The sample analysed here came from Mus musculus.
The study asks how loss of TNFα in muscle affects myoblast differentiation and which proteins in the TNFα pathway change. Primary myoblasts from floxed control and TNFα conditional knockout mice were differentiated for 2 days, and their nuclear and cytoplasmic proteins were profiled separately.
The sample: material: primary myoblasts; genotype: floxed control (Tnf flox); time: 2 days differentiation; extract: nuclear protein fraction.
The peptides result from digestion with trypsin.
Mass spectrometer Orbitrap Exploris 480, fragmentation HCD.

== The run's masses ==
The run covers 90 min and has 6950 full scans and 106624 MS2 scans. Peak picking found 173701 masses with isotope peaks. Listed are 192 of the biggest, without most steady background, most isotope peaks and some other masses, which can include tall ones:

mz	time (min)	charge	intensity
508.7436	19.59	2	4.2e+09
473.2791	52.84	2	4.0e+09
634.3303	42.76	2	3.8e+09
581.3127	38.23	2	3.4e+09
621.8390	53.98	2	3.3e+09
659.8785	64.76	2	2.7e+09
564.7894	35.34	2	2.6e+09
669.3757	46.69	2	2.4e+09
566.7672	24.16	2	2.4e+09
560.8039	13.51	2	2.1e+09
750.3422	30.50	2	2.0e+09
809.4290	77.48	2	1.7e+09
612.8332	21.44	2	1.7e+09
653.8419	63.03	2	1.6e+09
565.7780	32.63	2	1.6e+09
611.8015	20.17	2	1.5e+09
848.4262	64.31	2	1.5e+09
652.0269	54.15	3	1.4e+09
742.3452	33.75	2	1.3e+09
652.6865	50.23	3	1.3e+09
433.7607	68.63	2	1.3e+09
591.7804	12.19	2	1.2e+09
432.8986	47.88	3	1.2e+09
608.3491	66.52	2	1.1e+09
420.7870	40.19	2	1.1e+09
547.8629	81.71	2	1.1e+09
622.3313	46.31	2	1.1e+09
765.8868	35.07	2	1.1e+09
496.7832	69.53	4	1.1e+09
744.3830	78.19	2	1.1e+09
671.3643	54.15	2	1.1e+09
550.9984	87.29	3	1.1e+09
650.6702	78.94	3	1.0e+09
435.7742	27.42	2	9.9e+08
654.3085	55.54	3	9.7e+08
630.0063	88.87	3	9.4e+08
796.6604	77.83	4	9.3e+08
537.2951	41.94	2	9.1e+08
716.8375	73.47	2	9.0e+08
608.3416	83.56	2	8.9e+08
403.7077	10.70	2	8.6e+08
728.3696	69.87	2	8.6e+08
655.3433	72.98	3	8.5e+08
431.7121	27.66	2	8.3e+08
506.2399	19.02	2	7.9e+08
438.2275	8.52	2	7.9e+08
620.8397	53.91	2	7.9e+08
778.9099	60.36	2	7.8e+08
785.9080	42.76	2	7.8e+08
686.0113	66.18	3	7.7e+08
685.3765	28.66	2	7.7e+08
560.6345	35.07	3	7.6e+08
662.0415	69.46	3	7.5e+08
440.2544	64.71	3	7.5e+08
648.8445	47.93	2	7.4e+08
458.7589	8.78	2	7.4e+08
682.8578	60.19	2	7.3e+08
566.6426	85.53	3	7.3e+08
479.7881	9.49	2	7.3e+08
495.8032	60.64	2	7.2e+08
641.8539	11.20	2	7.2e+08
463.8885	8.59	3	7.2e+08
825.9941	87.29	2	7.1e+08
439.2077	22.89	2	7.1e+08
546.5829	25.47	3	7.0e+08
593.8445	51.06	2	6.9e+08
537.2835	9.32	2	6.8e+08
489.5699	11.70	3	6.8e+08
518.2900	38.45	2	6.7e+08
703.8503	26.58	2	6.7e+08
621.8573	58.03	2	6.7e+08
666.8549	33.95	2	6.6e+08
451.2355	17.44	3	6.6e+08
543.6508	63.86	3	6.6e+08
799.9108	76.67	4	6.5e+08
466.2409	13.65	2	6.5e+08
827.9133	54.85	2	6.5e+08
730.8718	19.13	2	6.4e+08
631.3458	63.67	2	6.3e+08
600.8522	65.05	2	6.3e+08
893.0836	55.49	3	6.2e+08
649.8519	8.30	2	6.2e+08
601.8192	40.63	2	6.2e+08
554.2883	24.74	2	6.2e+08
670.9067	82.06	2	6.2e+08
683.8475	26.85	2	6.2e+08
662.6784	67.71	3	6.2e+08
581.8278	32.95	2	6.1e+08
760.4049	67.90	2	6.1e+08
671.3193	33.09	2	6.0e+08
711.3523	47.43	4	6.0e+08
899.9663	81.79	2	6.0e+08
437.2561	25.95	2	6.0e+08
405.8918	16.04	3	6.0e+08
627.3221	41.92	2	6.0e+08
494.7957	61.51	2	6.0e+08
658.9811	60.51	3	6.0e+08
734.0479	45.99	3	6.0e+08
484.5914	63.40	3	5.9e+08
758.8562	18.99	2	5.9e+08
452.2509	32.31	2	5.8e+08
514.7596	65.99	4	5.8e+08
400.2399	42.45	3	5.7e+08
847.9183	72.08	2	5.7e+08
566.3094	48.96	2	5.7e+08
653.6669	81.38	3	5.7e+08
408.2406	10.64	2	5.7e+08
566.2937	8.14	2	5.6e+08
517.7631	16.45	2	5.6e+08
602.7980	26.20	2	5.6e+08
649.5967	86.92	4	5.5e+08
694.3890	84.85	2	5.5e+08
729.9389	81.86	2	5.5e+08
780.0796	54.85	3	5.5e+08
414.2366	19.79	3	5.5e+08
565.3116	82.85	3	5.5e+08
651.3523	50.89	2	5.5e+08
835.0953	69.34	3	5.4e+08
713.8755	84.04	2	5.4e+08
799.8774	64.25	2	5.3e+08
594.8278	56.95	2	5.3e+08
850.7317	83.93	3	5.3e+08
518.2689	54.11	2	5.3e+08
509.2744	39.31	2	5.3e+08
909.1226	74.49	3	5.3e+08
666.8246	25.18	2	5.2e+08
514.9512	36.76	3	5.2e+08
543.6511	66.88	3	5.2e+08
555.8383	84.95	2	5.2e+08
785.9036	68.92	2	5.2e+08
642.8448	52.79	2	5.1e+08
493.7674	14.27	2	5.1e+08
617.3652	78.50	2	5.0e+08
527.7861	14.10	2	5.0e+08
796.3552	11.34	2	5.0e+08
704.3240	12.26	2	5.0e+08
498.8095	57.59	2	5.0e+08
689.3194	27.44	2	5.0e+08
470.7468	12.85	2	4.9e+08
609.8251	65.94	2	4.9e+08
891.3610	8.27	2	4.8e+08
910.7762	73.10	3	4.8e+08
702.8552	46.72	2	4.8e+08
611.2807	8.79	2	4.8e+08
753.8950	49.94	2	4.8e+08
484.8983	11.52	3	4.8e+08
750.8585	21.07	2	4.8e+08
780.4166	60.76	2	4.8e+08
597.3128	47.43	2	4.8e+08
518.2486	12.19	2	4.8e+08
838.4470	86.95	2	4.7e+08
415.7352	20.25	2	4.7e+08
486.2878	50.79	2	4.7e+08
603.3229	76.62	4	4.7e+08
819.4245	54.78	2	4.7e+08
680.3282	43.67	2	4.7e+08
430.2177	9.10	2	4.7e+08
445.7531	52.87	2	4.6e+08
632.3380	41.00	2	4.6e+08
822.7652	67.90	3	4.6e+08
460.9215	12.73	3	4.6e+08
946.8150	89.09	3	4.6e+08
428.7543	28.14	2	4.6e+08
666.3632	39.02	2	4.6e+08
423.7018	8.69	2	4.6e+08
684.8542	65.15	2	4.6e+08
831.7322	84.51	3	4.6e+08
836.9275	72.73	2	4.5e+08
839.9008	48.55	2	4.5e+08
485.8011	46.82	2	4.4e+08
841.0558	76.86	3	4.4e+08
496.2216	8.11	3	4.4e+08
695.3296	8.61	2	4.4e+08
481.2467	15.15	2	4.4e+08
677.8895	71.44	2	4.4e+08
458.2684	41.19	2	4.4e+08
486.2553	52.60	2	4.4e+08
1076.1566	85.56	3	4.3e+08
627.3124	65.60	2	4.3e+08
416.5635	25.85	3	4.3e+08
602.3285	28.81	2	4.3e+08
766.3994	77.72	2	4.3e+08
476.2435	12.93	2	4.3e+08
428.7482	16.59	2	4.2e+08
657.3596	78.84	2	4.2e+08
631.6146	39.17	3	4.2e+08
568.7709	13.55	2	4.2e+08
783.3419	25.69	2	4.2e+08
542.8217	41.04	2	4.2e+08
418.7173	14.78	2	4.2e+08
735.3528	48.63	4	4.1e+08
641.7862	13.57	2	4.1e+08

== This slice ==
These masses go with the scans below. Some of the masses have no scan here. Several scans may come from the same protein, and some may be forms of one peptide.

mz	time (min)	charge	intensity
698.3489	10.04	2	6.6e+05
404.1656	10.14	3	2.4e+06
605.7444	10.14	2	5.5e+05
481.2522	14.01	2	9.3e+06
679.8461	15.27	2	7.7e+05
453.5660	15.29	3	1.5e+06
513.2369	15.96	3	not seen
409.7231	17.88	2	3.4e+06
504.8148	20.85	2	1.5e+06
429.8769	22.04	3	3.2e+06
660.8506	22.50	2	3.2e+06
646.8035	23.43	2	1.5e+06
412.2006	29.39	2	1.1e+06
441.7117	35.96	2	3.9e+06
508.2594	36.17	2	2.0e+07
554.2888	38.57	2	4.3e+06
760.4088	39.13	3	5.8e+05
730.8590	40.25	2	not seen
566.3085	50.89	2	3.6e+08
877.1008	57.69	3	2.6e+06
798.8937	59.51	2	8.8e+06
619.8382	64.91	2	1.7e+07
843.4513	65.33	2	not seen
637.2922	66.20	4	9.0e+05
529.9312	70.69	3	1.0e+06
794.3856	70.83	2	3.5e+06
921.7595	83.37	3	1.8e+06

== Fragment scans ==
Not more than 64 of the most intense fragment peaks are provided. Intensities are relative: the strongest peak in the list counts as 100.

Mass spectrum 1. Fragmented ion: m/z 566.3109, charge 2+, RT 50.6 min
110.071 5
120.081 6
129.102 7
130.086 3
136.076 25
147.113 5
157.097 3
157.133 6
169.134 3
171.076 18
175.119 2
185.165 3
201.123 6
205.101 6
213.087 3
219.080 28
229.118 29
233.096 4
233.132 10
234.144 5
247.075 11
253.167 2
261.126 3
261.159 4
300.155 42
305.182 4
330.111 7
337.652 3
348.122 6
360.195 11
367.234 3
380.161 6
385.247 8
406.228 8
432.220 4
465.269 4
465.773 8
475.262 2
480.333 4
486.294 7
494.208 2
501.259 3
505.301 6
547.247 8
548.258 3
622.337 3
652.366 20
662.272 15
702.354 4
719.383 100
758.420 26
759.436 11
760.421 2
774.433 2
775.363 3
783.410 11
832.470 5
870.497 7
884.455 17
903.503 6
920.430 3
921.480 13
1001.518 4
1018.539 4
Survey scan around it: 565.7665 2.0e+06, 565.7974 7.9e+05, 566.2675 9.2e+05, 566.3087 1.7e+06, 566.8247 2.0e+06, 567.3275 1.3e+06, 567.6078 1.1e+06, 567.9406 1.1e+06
Fragment assignments: 120.081 (imm F) | 175.119 (y1) | 201.123 (a2) | 229.118 (b2) | 300.155 (b3) | 360.195 (y6(2+)) | 475.262 (y4) | 501.259 (y9-NH3(2+)) | 622.337 (y5) | 702.354 (y6-NH3) | 719.383 (y6) | 832.470 (y7) | 903.503 (y8) | 1018.539 (y9)
ID: LDAIPFQTAR, almost certain, 99%
Apparently also in the isolation window: DMTMFVTASK (2+), giving 147.113 (y1) | 234.144 (y2) | 247.075 (b2) | 305.182 (y3) | 348.122 (b3) | 406.228 (y4) | 505.301 (y5) | 652.366 (y6) | 783.410 (y7) | 884.455 (y8)

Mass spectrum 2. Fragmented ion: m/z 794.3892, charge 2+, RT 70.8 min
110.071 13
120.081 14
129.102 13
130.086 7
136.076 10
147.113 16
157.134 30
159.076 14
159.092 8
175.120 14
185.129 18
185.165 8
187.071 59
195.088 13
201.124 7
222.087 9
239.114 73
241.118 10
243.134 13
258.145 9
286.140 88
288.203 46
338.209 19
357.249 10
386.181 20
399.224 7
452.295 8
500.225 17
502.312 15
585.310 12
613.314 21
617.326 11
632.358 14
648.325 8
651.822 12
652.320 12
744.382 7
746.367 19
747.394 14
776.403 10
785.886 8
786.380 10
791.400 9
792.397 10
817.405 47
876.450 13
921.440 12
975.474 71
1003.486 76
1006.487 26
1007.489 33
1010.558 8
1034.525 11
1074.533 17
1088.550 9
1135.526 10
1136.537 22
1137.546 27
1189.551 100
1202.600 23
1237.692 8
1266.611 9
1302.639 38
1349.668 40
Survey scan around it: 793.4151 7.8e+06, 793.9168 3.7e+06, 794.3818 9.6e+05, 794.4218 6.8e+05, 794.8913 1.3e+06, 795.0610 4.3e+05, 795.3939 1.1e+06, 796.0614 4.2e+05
Fragment assignments: 110.071 (imm H) | 120.081 (imm F) | 175.120 (y1) | 239.114 (b2) | 288.203 (y2) | 386.181 (b3) | 500.225 (b4) | 585.310 (a5) | 613.314 (b5) | 632.358 (y5) | 785.886 (prec-NH3(2+)) | 975.474 (y8) | 1088.550 (y9) | 1202.600 (y10) | 1349.668 (y11)
ID: THFNLPMDMVNLR, highly likely, 90%

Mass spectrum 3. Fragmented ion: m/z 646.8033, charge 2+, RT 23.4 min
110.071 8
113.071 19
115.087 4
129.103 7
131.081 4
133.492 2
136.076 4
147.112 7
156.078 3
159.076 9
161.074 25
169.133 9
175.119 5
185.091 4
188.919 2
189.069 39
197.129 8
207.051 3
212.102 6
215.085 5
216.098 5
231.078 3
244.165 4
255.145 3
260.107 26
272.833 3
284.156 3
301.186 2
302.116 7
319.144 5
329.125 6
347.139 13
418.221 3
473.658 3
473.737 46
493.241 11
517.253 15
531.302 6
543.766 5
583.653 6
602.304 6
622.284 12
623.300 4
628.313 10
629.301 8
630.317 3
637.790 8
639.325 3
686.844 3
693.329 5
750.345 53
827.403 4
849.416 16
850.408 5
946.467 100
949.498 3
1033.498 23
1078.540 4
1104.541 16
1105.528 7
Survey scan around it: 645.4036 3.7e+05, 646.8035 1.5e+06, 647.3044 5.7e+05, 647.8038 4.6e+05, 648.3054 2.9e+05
Fragment assignments: 129.103 (y1-H2O) | 131.081 (internal-AS-CO) | 147.112 (y1) | 159.076 (internal-AS) | 161.074 (a2) | 169.133 (internal-PV-CO) | 185.091 (internal-SP) | 189.069 (b2) | 197.129 (internal-PV) | 260.107 (b3) | 319.144 (a4) | 329.125 (b4-H2O) | 347.139 (b4) | 473.737 (y10(2+)) | 493.241 (y5) | 517.253 (y11(2+)) | 543.766 (y12-H2O(2+)) | 622.284 (y6) | 637.790 (prec-H2O(2+)) | 693.329 (y7) | 750.345 (y8) | 849.416 (y9) | 946.467 (y10) | 1033.498 (y11) | 1104.541 (y12)
ID: GMASPVGAEGGMTK, almost certain, 99%

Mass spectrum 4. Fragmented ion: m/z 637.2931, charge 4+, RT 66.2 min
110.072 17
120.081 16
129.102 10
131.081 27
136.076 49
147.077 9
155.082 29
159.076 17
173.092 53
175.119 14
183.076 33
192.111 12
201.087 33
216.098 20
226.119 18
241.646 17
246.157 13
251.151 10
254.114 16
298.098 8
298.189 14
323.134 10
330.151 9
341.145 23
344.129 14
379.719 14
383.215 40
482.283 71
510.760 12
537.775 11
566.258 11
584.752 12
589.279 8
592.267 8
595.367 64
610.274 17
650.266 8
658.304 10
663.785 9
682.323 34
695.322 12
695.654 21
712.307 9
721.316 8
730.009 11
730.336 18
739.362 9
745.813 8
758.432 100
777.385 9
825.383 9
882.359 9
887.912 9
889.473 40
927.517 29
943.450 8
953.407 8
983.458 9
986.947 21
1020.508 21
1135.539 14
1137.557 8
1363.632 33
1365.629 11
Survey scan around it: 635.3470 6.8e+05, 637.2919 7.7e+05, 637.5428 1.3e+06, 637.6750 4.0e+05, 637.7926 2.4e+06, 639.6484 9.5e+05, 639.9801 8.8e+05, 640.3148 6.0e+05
Fragment assignments: 110.072 (imm H) | 131.081 (internal-AS-CO) | 136.076 (imm Y) | 159.076 (internal-AS) | 173.092 (a2) | 175.119 (y1) | 183.076 (b2-H2O) | 192.111 (y3(2+)) | 201.087 (b2) | 216.098 (internal-SQ) | 241.646 (y4(2+)) | 246.157 (y2) | 251.151 (internal-HL) | 254.114 (b3-H2O) | 298.098 (internal-C(+57.02)H) | 298.189 (y5(2+)) | 341.145 (b4-H2O) | 344.129 (internal-PMD) | 379.719 (y6(2+)) | 383.215 (y3) | 482.283 (y4) | 510.760 (y8(2+)) | 592.267 (b11(2+)) | 595.367 (y5) | 658.304 (y16(3+)) | 682.323 (y11(2+)) | 730.009 (y18(3+)) | 758.432 (y6) | 889.473 (y7) | 986.947 (y16(2+)) | 1020.508 (y8) | 1135.539 (y9) | 1363.632 (y11)
ID: EAASSQAQC(+57.02)HLPMDMMYLVHAR, almost certain, 99%

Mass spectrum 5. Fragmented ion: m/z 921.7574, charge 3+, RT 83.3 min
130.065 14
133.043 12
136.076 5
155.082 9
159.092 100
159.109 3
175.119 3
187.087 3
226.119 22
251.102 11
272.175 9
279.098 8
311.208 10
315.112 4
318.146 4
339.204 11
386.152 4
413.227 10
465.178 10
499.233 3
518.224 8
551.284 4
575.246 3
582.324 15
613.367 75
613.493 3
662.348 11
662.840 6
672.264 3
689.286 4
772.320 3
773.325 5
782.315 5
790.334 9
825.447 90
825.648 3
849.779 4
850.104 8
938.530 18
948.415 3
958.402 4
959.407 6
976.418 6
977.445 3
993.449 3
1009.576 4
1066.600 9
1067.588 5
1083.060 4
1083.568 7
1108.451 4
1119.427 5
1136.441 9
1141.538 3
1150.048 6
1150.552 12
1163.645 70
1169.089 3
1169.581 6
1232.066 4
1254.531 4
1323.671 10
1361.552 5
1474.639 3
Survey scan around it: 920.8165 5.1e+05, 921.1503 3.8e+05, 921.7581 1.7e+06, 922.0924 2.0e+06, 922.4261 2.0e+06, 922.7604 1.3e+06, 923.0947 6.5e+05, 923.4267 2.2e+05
Fragment assignments: 133.043 (imm C(cam)) | 136.076 (imm Y) | 155.082 (internal-PG) | 159.092 (imm W) | 175.119 (y1) | 226.119 (internal-PGA) | 251.102 (a2) | 279.098 (b2) | 315.112 (internal-C(+57.02)PG) | 318.146 (internal-PGY) | 339.204 (internal-PGAL) | 386.152 (internal-C(+57.02)PGA) | 413.227 (y7(2+)) | 465.178 (b3) | 518.224 (internal-PGYAE) | 551.284 (internal-PGALPD) | 575.246 (internal-PGYAEG) | 582.324 (y11(2+)) | 613.367 (y5) | 662.348 (y12(2+)) | 782.315 (b6) | 825.447 (y7) | 938.530 (y8) | 1009.576 (y9) | 1066.600 (y10) | 1136.441 (b10-NH3) | 1141.538 (y21-NH3(2+)) | 1150.048 (y21(2+)) | 1150.552 (y21(2+) 13C) | 1163.645 (y11) | 1323.671 (y12)
ID: DYWPGYAEGNTWC(+57.02)PGALPDPEIVR, almost certain, 99%

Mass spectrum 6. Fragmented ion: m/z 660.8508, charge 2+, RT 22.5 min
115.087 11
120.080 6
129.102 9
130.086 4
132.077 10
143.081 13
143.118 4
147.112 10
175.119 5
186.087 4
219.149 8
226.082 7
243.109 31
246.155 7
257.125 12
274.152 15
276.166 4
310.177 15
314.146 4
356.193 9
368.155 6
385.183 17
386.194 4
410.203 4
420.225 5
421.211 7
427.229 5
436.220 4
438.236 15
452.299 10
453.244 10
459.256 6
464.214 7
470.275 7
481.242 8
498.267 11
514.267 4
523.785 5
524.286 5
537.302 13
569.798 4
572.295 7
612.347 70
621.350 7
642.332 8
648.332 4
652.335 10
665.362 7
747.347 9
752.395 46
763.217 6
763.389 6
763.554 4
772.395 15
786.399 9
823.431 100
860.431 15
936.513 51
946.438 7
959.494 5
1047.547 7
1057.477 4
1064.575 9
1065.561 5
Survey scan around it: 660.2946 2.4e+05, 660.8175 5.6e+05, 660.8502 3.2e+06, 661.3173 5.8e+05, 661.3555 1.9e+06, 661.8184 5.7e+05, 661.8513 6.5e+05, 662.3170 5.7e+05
Fragment assignments: 115.087 (a2) | 129.102 (y1-H2O) | 130.086 (y1-NH3) | 143.081 (b2) | 147.112 (y1) | 186.087 (internal-AN) | 243.109 (internal-NQ) | 257.125 (b3) | 310.177 (y2) | 314.146 (internal-ANQ) | 356.193 (internal-NQL) | 368.155 (b4-NH3) | 385.183 (b4) | 420.225 (y3-H2O) | 421.211 (y3-NH3) | 427.229 (internal-ANQL) | 438.236 (y3) | 470.275 (a5) | 481.242 (b5-NH3) | 498.267 (b5) | 523.785 (y9-H2O(2+)) | 524.286 (y9-H2O(2+) 13C) | 537.302 (y4) | 648.332 (y5-NH3) | 652.335 (prec-NH3(2+)) | 665.362 (y5) | 752.395 (y6) | 823.431 (y7) | 936.513 (y8) | 1047.547 (y9-NH3) | 1064.575 (y9)
ID: AANQLASQVQYK, almost certain, 99%

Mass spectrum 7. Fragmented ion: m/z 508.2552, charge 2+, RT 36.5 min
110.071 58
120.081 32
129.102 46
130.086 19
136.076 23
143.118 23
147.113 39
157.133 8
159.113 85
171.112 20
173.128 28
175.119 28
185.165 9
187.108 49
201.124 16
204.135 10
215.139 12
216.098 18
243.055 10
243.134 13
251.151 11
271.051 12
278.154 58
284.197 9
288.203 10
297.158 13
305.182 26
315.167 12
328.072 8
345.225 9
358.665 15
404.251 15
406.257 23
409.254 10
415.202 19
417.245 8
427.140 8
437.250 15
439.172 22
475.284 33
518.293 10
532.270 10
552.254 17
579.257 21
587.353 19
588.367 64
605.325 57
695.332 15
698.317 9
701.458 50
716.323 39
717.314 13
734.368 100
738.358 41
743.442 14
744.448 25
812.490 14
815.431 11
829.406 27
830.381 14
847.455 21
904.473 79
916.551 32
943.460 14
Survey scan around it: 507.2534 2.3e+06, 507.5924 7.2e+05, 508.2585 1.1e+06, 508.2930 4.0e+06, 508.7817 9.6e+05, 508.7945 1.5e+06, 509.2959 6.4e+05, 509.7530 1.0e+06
Fragment assignments: 110.071 (imm H) | 129.102 (y1-H2O) | 130.086 (y1-NH3) | 147.113 (y1) | 159.113 (a2) | 187.108 (b2) | 278.154 (y2) | 358.665 (y5(2+)) | 409.254 (a4) | 415.202 (y6(2+)) | 437.250 (b4) | 439.172 (internal-HWD) | 552.254 (internal-LHWD) | 579.257 (y4) | 605.325 (b5-H2O) | 698.317 (y5-H2O) | 716.323 (y5) | 738.358 (b6) | 829.406 (y6)
ID: SVLHWDMK, almost certain, 99%
Apparently also in the isolation window: VSQLLAVTGK (2+), giving 204.135 (y2) | 305.182 (y3) | 315.167 (b3) | 404.251 (y4) | 475.284 (y5) | 701.458 (y7) | 812.490 (b8) | 916.551 (y9)

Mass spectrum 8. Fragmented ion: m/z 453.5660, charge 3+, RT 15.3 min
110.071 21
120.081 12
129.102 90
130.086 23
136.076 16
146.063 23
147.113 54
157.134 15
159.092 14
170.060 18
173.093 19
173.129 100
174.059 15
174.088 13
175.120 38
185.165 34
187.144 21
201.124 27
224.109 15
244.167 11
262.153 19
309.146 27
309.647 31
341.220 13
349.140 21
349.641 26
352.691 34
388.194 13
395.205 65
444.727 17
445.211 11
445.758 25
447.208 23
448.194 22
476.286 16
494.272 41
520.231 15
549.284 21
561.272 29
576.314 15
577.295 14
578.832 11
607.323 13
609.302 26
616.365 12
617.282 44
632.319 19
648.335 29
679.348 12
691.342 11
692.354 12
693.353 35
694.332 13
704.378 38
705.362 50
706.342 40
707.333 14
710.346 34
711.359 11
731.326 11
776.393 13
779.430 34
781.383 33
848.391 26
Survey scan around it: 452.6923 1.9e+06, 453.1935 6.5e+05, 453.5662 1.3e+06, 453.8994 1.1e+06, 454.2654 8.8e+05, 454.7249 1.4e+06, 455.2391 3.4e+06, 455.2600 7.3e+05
Fragment assignments: 110.071 (imm H) | 136.076 (imm Y) | 175.120 (y1) | 224.109 (b4-H2O(2+)) | 395.205 (y3) | 447.208 (b4-H2O) | 448.194 (b4-NH3) | 494.272 (y4) | 561.272 (b5-NH3) | 609.302 (y5) | 632.319 (b6-NH3) | 710.346 (y6) | 781.383 (y7) | 848.391 (b8-NH3)
ID: QAQHLATDVGYR, almost certain, 99%

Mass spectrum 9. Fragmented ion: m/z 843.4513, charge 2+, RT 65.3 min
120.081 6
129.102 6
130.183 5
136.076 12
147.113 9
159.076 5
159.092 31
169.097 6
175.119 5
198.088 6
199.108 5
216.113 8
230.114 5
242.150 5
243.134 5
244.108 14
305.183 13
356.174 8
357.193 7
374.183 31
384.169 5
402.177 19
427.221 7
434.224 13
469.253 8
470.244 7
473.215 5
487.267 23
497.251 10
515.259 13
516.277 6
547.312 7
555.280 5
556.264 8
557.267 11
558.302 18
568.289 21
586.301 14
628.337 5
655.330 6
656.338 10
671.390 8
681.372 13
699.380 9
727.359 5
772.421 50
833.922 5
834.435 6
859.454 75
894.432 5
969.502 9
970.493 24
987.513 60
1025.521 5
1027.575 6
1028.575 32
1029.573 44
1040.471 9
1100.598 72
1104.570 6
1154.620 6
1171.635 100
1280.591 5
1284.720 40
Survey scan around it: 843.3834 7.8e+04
Fragment assignments: 129.102 (y1-H2O) | 147.113 (y1) | 159.076 (b2) | 159.092 (imm W) | 198.088 (b3-H2O) | 216.113 (internal-GW-CO) | 242.150 (internal-LQ) | 243.134 (internal-IE) | 244.108 (internal-GW) | 305.183 (y3) | 357.193 (internal-GWL) | 374.183 (a4) | 384.169 (b4-H2O) | 402.177 (b4) | 434.224 (y4) | 487.267 (a5) | 497.251 (b5-H2O) | 515.259 (b5) | 547.312 (y5) | 555.280 (internal-PQIES) | 558.302 (a6) | 568.289 (b6-H2O) | 586.301 (b6) | 671.390 (a7) | 681.372 (b7-H2O) | 699.380 (b7) | 772.421 (y7) | 834.435 (prec-H2O(2+)) | 859.454 (y8) | 969.502 (y9-H2O) | 970.493 (y9-NH3) | 987.513 (y9) | 1100.598 (y10) | 1154.620 (y11-NH3) | 1171.635 (y11) | 1284.720 (y12)
ID: GTGWLALQSPQIESAK, almost certain, 99%

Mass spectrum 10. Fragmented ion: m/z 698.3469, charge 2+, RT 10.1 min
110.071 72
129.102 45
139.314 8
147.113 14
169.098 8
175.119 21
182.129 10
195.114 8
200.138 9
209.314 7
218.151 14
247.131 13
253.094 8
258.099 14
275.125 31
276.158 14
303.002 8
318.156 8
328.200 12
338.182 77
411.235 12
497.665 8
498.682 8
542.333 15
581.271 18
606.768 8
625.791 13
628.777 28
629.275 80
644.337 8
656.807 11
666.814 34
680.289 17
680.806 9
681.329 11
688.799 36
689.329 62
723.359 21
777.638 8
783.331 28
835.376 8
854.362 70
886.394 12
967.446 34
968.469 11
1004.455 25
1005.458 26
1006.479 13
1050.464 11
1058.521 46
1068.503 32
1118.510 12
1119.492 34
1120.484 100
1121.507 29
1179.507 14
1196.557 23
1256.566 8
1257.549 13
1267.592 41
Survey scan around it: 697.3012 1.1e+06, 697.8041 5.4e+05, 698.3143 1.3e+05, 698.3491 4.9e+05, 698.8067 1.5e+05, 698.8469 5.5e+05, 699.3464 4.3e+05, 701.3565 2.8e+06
Fragment assignments: 175.119 (y1) | 182.129 (b2-H2O) | 200.138 (b2) | 328.200 (b3) | 338.182 (y2) | 411.235 (b4-H2O) | 542.333 (b5) | 581.271 (y4) | 625.791 (y11-NH3(2+)) | 689.329 (prec-H2O(2+)) | 783.331 (y6) | 854.362 (y7) | 967.446 (y8) | 1050.464 (y9-H2O) | 1058.521 (b10) | 1068.503 (y9) | 1179.507 (y10-NH3) | 1196.557 (y10) | 1267.592 (y11)
ID: KAQTLASDQDYR, almost certain, 99%

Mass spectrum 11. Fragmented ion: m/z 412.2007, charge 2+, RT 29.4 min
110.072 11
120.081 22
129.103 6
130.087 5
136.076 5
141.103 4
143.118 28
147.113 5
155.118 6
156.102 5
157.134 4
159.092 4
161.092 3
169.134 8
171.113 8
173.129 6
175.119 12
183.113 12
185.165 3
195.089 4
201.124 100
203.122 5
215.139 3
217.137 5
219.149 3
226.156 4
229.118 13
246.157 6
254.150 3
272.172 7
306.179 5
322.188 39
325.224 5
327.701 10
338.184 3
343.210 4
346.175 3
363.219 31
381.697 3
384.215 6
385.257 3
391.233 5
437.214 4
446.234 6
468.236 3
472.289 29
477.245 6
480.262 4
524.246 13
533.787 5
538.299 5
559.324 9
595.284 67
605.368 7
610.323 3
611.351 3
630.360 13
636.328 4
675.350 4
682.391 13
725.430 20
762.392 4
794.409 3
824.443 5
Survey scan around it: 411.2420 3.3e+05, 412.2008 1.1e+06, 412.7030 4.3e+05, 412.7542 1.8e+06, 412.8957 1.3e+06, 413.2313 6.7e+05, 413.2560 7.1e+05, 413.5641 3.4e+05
Fragment assignments: 120.081 (imm F) | 175.119 (y1) | 201.124 (a2) | 229.118 (b2) | 322.188 (y2) | 346.175 (y6-NH3(2+)) | 437.214 (y3) | 524.246 (y4) | 595.284 (y5)
ID: DIASDFR, almost certain, 99%
Apparently also in the isolation window: GLLEGHALAEAR (3+), giving 171.113 (b2) | 246.157 (y2) | 446.234 (y4) | 559.324 (y5) | 630.360 (y6) | 824.443 (y8)

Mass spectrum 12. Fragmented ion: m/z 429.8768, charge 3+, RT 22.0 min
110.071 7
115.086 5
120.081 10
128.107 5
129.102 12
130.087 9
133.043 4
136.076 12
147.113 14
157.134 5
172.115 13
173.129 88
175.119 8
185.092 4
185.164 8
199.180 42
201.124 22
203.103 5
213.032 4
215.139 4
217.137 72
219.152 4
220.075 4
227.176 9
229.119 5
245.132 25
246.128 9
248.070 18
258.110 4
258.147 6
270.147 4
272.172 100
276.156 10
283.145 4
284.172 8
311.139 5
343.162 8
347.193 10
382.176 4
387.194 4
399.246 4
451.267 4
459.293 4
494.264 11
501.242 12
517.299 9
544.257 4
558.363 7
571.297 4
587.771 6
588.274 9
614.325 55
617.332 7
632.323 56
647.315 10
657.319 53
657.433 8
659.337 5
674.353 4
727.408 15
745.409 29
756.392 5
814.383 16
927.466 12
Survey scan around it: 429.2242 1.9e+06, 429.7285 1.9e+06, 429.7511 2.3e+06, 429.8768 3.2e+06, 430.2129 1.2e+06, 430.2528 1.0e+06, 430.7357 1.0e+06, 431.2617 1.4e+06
Fragment assignments: 110.071 (imm H) | 129.102 (y1-H2O) | 130.087 (y1-NH3) | 133.043 (imm C(cam)) | 147.113 (y1) | 173.129 (a2) | 201.124 (b2) | 284.172 (y2) | 544.257 (y8(2+)) | 571.297 (y4) | 587.771 (y9(2+)) | 814.383 (y6) | 927.466 (y7)
ID: ISC(+57.02)IDQTWHK, almost certain, 99%

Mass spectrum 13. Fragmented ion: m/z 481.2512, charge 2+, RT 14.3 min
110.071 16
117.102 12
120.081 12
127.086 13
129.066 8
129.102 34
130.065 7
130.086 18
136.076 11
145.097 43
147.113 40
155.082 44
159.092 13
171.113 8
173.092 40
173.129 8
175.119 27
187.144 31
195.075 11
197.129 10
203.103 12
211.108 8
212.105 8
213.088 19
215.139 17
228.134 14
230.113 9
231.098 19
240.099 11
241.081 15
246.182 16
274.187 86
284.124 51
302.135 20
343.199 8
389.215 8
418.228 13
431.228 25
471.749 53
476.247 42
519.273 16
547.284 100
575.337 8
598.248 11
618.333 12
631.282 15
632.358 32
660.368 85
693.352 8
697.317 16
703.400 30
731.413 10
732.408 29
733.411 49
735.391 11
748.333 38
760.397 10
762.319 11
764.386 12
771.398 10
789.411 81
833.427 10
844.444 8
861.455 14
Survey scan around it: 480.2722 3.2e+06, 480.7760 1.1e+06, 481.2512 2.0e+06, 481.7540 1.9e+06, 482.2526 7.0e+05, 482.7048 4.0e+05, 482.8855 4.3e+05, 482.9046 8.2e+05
Fragment assignments: 145.097 (a2) | 155.082 (b2-H2O) | 173.092 (b2) | 175.119 (y1) | 203.103 (internal-TE-CO) | 213.088 (internal-TE-H2O) | 230.113 (y4-NH3(2+)) | 231.098 (internal-TE) | 274.187 (y2) | 284.124 (b3-H2O) | 302.135 (b3) | 389.215 (y3) | 476.247 (y4) | 547.284 (y5) | 660.368 (y6) | 771.398 (y7-H2O) | 789.411 (y7)
ID: ATELASDVR, almost certain, 99%

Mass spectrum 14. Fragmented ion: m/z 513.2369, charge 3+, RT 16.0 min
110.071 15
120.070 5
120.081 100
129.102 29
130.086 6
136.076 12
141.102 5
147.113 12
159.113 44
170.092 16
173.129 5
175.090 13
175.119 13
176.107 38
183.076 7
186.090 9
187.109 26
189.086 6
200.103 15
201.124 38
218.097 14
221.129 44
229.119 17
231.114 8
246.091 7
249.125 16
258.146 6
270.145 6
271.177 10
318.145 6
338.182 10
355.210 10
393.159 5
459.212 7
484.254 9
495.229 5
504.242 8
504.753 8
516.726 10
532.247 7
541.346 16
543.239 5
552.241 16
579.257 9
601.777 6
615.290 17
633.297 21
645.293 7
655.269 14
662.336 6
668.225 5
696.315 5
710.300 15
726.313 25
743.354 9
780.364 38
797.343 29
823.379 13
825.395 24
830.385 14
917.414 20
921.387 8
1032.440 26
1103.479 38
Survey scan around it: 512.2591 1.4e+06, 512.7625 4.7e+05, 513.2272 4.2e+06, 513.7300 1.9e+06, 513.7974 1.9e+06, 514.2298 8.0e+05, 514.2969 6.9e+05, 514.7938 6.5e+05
Fragment assignments: 110.071 (imm H) | 120.081 (imm F) | 129.102 (y1-H2O) | 130.086 (y1-NH3) | 147.113 (y1) | 159.113 (internal-SV-CO) | 187.109 (internal-SV) | 189.086 (internal-TS) | 201.124 (y2-NH3) | 221.129 (a2) | 231.114 (b2-H2O) | 249.125 (b2) | 258.146 (internal-SVA) | 318.145 (b3-H2O) | 338.182 (y3-NH3) | 355.210 (y3) | 459.212 (y8(2+)) | 484.254 (y4) | 516.726 (y9(2+)) | 543.239 (y10-H2O(2+)) | 552.241 (y10(2+)) | 601.777 (y11(2+)) | 615.290 (y5) | 645.293 (y12(2+)) | 743.354 (y6) | 830.385 (y7) | 917.414 (y8) | 1032.440 (y9) | 1103.479 (y10)
ID: FTSVADSSQMEHAK, almost certain, 99%
Apparently also in the isolation window: NMFTNQDR (2+), giving 175.119 (y1) | 246.091 (b2) | 393.159 (b3) | 532.247 (y4) | 633.297 (y5) | 780.364 (y6)

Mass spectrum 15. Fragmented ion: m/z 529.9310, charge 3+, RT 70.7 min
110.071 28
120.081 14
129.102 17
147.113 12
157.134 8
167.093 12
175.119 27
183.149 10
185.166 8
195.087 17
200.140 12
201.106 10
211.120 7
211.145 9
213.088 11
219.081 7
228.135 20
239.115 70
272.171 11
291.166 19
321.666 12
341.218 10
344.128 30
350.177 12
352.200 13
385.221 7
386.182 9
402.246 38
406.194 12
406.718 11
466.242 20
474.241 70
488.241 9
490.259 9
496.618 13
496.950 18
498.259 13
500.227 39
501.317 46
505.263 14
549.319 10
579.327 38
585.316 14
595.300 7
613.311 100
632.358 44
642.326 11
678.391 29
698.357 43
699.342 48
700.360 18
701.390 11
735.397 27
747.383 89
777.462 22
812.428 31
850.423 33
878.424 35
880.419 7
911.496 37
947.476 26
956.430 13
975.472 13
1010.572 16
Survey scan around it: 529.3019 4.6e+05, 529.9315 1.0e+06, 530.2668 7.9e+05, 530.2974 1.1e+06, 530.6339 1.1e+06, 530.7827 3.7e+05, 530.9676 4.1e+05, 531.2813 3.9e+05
Same neutral mass as scan 2, at another charge and at about the same time. Shared peaks include scan 2's b2, b3, b4, b5, y1, y5 and y8.
Fragment assignments: 110.071 (imm H) | 120.081 (imm F) | 175.119 (y1) | 183.149 (internal-LP-CO) | 200.140 (internal-NL-CO) | 211.120 (a2) | 211.145 (internal-LP) | 228.135 (internal-NL) | 239.115 (b2) | 344.128 (internal-PMD) | 385.221 (y3-NH3) | 386.182 (b3) | 402.246 (y3) | 488.241 (y8(2+)) | 500.227 (b4) | 501.317 (y4) | 585.316 (a5) | 595.300 (b5-H2O) | 613.311 (b5) | 632.358 (y5) | 747.383 (y6) | 878.424 (y7) | 956.430 (b8) | 975.472 (y8)
ID: THFNLPMDMVNLR, almost certain, 99%

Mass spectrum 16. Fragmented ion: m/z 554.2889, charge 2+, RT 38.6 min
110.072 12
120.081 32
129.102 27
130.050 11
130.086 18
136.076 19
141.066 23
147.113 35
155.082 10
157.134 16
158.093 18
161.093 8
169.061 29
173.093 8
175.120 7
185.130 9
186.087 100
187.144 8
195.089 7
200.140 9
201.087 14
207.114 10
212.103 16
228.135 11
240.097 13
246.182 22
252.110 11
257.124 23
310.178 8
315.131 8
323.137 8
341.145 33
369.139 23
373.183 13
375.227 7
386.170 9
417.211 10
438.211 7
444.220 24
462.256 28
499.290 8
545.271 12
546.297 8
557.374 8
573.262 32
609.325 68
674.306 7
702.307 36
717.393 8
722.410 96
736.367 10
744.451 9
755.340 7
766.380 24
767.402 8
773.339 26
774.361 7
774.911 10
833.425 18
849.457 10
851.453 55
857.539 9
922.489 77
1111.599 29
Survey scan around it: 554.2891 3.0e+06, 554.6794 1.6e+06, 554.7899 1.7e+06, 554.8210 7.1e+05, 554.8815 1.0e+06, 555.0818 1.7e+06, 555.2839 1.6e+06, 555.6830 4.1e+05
Fragment assignments: 120.081 (imm F) | 129.102 (y1-H2O) | 130.086 (y1-NH3) | 147.113 (y1) | 158.093 (a2) | 169.061 (b2-NH3) | 173.093 (internal-AE-CO) | 186.087 (b2) | 201.087 (internal-AE) | 240.097 (b3-NH3) | 246.182 (y2) | 257.124 (b3) | 315.131 (internal-NAE) | 369.139 (b4-NH3) | 375.227 (y3) | 386.170 (b4) | 462.256 (y4) | 609.325 (y5) | 722.410 (y6) | 851.453 (y7) | 922.489 (y8)
ID: ANAELFSEVK, almost certain, 99%

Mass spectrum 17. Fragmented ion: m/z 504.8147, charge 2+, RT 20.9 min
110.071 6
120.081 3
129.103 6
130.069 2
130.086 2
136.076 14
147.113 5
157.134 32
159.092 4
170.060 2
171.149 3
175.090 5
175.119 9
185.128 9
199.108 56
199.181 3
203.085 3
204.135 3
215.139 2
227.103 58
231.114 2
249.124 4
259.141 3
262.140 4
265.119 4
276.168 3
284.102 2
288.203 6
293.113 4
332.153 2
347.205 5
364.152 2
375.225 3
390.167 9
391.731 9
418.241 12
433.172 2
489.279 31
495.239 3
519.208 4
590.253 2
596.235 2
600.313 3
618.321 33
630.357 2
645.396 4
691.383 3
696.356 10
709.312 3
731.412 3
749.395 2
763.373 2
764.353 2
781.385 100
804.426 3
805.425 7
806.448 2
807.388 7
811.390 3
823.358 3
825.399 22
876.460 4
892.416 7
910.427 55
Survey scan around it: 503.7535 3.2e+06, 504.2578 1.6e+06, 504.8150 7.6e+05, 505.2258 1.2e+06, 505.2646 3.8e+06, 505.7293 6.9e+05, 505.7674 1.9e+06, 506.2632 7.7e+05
Fragment assignments: 110.071 (imm H) | 129.103 (y1-H2O) | 130.086 (y1-NH3) | 147.113 (y1) | 199.181 (a2) | 391.731 (y7(2+)) | 645.396 (y6)
ID: LLHSLQVAK, highly likely, 90%

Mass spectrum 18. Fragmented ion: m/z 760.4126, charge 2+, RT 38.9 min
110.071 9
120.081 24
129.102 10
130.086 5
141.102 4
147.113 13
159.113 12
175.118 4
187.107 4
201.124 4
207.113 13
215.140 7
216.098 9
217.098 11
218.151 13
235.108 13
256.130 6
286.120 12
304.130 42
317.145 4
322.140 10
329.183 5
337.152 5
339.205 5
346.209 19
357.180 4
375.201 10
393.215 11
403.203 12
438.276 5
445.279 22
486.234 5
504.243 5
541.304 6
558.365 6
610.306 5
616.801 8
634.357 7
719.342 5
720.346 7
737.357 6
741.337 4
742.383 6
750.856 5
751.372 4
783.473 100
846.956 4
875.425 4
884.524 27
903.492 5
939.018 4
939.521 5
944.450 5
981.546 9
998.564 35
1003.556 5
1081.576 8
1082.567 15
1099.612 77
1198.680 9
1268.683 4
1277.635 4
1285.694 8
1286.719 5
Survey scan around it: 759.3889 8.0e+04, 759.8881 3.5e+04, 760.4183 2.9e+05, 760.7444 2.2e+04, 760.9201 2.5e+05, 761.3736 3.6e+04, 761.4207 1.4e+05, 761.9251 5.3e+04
Fragment assignments: 120.081 (imm F) | 129.102 (y1-H2O) | 130.086 (y1-NH3) | 147.113 (y1) | 159.113 (internal-SV-CO) | 187.107 (internal-SV) | 201.124 (y2-NH3) | 207.113 (a2) | 216.098 (internal-TN) | 217.098 (b2-H2O) | 218.151 (y2) | 235.108 (b2) | 304.130 (b3-H2O) | 317.145 (internal-TNT) | 322.140 (b3) | 329.183 (y3-NH3) | 339.205 (internal-PQI) | 346.209 (y3) | 445.279 (y4) | 504.243 (b5-H2O) | 541.304 (y10-H2O(2+)) | 558.365 (y5) | 634.357 (y12-H2O(2+)) | 719.342 (b7-H2O) | 783.473 (y7) | 884.524 (y8) | 944.450 (b9-H2O) | 981.546 (y9-NH3) | 998.564 (y9) | 1099.612 (y10) | 1198.680 (y11) | 1268.683 (y12-NH3)
ID: FSSVTNTPQIVQAK, almost certain, 99%

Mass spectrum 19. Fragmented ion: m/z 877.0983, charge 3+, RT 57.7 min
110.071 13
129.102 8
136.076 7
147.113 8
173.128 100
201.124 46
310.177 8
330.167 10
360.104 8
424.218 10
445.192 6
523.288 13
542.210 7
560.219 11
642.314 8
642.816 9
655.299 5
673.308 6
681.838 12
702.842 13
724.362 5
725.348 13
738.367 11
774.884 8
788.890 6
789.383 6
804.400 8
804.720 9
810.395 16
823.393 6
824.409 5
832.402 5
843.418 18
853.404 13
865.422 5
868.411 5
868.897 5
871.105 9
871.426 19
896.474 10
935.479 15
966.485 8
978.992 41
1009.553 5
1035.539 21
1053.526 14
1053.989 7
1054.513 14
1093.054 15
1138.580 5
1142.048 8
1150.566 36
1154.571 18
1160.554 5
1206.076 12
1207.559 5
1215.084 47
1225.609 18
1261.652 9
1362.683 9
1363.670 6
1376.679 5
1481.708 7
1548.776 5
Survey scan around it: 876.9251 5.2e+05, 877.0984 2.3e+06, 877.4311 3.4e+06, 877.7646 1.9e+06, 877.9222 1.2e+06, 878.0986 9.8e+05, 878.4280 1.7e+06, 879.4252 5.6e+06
Fragment assignments: 110.071 (imm H) | 129.102 (y1-H2O) | 136.076 (imm Y) | 147.113 (y1) | 173.128 (a2) | 201.124 (b2) | 310.177 (y2) | 330.167 (b3) | 360.104 (internal-EDD) | 424.218 (y3) | 445.192 (b4) | 523.288 (y4) | 542.210 (b5-H2O) | 560.219 (b5) | 655.299 (b6-H2O) | 673.308 (b6) | 681.838 (y12(2+)) | 702.842 (b13(2+)) | 725.348 (y6) | 738.367 (b14(2+)) | 774.884 (y14(2+)) | 788.890 (b15(2+)) | 810.395 (y22(3+)) | 823.393 (b16-H2O(2+)) | 832.402 (b16(2+)) | 843.418 (y15(2+)) | 853.404 (y7) | 871.105 (prec-H2O(3+)) | 871.426 (prec-NH3(3+)) | 935.479 (y17(2+)) | 966.485 (y8) | 978.992 (y18(2+)) | 1035.539 (y19(2+)) | 1053.526 (y9) | 1093.054 (y20(2+)) | 1142.048 (y21-NH3(2+)) | 1150.566 (y21(2+)) | 1154.571 (y10) | 1160.554 (b22(2+)) | 1206.076 (y22-H2O(2+)) | 1215.084 (y22(2+)) | 1225.609 (y11) | 1362.683 (y12) | 1548.776 (y14)
ID: SLEDDLSLAHSVHATSLQSDVNYK, almost certain, 99%

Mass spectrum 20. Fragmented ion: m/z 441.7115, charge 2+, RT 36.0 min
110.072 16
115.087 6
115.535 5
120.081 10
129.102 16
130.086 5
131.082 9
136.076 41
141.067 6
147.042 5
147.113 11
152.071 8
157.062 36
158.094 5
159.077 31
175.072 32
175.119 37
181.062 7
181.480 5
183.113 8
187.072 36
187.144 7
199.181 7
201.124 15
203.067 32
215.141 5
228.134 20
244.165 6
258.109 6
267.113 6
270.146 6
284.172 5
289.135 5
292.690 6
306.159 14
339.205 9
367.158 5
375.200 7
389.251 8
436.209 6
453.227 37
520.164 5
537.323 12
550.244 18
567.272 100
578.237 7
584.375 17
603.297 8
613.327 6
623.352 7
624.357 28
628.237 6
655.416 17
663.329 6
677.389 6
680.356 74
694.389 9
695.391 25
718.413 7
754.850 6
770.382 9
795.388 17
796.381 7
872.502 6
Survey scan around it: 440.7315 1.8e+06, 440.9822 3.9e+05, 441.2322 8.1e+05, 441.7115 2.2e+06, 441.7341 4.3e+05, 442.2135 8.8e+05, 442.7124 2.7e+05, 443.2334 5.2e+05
Fragment assignments: 120.081 (imm F) | 158.094 (y1-NH3) | 175.072 (a2) | 175.119 (y1) | 203.067 (b2) | 228.134 (internal-LN) | 289.135 (y2-NH3) | 306.159 (y2) | 436.209 (y3-NH3) | 453.227 (y3) | 550.244 (y4-NH3) | 567.272 (y4) | 663.329 (y5-NH3) | 680.356 (y5) | 795.388 (y6)
ID: SDLNFMR, almost certain, 99%

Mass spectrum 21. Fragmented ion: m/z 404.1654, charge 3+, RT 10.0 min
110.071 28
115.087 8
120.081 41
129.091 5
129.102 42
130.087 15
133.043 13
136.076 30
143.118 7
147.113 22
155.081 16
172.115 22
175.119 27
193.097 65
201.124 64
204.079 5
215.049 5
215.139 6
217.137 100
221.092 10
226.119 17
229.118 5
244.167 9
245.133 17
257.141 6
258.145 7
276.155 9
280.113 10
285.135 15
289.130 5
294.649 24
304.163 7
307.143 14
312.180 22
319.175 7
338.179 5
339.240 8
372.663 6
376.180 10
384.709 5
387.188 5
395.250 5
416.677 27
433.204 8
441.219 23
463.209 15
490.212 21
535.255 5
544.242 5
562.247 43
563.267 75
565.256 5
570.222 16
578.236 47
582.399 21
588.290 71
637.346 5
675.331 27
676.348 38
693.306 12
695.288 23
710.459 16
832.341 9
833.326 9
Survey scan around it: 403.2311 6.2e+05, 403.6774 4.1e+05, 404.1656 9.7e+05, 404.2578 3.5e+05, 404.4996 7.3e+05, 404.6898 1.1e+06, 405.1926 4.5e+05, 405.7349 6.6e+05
Fragment assignments: 110.071 (imm H) | 120.081 (imm F) | 129.102 (y1-H2O) | 130.087 (y1-NH3) | 133.043 (imm C(cam)) | 147.113 (y1) | 204.079 (a2) | 307.143 (y2) | 416.677 (y6(2+)) | 490.212 (y7(2+)) | 535.255 (y4) | 570.222 (y8(2+)) | 695.288 (y5) | 832.341 (y6)
ID: AC(+57.02)FHC(+57.02)EVC(+57.02)K, almost certain, 99%

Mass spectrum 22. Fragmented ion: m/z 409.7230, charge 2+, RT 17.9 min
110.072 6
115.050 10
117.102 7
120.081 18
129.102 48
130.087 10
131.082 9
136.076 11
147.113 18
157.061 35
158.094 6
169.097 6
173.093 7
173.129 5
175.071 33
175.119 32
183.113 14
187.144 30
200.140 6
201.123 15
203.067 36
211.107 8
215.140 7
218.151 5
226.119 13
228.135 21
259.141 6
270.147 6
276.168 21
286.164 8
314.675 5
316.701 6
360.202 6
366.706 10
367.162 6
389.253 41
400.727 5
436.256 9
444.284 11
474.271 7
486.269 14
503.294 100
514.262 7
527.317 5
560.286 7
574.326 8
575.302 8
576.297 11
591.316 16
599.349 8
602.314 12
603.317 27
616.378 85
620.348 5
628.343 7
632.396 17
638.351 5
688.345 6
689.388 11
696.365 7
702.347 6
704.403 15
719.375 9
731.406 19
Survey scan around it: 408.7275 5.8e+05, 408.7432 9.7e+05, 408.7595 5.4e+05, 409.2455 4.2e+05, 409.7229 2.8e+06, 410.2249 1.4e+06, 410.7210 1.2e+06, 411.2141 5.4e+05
Fragment assignments: 158.094 (y1-NH3) | 175.071 (a2) | 175.119 (y1) | 187.144 (internal-LT-CO) | 200.140 (internal-LN-CO) | 203.067 (b2) | 215.140 (internal-LT) | 228.135 (internal-LN) | 259.141 (y2-NH3) | 276.168 (y2) | 389.253 (y3) | 486.269 (y4-NH3) | 503.294 (y4) | 599.349 (y5-NH3) | 616.378 (y5) | 731.406 (y6)
ID: SDLNLTR, almost certain, 99%

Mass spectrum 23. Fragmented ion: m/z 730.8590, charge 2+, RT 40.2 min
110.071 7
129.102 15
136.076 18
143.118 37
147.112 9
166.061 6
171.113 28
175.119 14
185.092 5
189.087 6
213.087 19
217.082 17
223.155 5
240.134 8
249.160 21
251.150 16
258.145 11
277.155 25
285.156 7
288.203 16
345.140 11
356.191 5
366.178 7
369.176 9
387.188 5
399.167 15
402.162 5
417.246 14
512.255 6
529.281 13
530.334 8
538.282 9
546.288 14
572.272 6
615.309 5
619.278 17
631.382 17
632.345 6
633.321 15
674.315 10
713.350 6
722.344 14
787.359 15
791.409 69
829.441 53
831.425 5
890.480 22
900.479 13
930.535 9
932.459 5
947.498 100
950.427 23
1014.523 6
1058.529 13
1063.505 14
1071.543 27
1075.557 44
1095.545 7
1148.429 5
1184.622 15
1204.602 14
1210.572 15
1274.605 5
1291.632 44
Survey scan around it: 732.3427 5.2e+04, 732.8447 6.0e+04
Fragment assignments: 110.071 (imm H) | 129.102 (y1-H2O) | 136.076 (imm Y) | 147.112 (y1) | 223.155 (a2) | 251.150 (b2) | 366.178 (b3) | 619.278 (y5) | 674.315 (y11(2+)) | 722.344 (prec-NH3(2+)) | 831.425 (y7) | 932.459 (y8) | 1095.545 (y9) | 1210.572 (y10)
ID: LHDYTVLPEDMK, highly likely, 90%
Apparently also in the isolation window: AVSEQGVC(+57.02)TLEIR (2+), giving 171.113 (b2) | 175.119 (y1) | 258.145 (b3) | 288.203 (y2) | 387.188 (b4) | 417.246 (y3) | 572.272 (b6) | 791.409 (y6) | 890.480 (y7) | 947.498 (y8) | 1075.557 (y9) | 1204.602 (y10) | 1291.632 (y11)

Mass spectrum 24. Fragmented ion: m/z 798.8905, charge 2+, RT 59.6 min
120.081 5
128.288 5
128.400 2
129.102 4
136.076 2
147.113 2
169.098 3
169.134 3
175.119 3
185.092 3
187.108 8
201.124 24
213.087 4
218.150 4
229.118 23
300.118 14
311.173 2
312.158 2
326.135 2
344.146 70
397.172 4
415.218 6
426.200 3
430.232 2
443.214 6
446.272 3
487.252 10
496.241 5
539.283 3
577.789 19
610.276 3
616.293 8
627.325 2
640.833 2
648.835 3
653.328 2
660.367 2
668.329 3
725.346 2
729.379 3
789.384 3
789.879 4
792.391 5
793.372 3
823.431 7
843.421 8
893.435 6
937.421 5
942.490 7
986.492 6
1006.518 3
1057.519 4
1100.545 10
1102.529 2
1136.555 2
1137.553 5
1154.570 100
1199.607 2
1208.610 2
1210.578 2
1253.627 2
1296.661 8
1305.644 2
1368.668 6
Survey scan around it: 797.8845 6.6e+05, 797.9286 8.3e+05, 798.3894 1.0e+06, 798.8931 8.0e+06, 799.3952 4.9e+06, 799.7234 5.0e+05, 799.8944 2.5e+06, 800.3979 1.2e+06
Fragment assignments: 120.081 (imm F) | 129.102 (y1-H2O) | 136.076 (imm Y) | 147.113 (y1) | 201.124 (y2-NH3) | 218.150 (y2) | 653.328 (y12(2+)) | 789.879 (prec-H2O(2+)) | 792.391 (y7) | 893.435 (y8) | 1006.518 (y9) | 1136.555 (b11) | 1137.553 (y10) | 1208.610 (y11) | 1305.644 (y12)
ID: GSFPAMITPAYQN(+0.98)AK, highly likely, 85%

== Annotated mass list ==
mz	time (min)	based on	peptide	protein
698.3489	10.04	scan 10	KAQTLASDQDYR	Nrap
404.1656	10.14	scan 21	AC(+57.02)FHC(+57.02)EVC(+57.02)K	Nrap
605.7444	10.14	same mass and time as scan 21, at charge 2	AC(+57.02)FHC(+57.02)EVC(+57.02)K	Nrap
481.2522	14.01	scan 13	ATELASDVR	Nrap
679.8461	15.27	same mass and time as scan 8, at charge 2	QAQHLATDVGYR	Nrap
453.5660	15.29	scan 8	QAQHLATDVGYR	Nrap
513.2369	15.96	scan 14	FTSVADSSQMEHAK	Nrap
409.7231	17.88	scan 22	SDLNLTR	Nrap
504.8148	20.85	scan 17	LLHSLQVAK	Nrap
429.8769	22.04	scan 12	ISC(+57.02)IDQTWHK	Nrap
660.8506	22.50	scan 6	AANQLASQVQYK	Nrap
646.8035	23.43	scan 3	GMASPVGAEGGMTK	Nrap
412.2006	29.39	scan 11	DIASDFR	Nrap
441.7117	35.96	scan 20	SDLNFMR	Nrap
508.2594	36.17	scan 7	SVLHWDMK	Nrap
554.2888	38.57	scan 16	ANAELFSEVK	Nrap
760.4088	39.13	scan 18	FSSVTNTPQIVQAK	Nrap
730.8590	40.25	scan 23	LHDYTVLPEDMK	Nrap
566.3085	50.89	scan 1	LDAIPFQTAR	Nrap
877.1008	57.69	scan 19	SLEDDLSLAHSVHATSLQSDVNYK	Nrap
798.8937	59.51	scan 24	GSFPAMITPAYQN(+0.98)AK	Nrap
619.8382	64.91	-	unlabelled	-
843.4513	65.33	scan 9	GTGWLALQSPQIESAK	Nrap
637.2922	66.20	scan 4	EAASSQAQC(+57.02)HLPMDMMYLVHAR	Nrap
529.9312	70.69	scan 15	THFNLPMDMVNLR	Nrap
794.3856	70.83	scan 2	THFNLPMDMVNLR	Nrap
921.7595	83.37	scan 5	DYWPGYAEGNTWC(+57.02)PGALPDPEIVR	Nrap

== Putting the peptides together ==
- Scans 1, 2, 3, 4, 5, 6, 7, 8, 9, 10, 11, 12, 13, 14, 15, 16, 17, 18, 19, 20, 21, 22, 23 and 24: 23 peptides of Nebulin-related-anchoring protein (Nrap, Q80XB4). These scans cover residues 19-37, 97-104, 120-143, 181-192, 253-261, 272-285, 306-320, 485-498, 534-543, 599-607, 623-635, 653-664, 724-737, 882-893, 1078-1101, 1125-1136, 1168-1174, 1346-1367, 1418-1433, 1528-1537, 1541-1547 and 1654-1660 of its 1728 residues.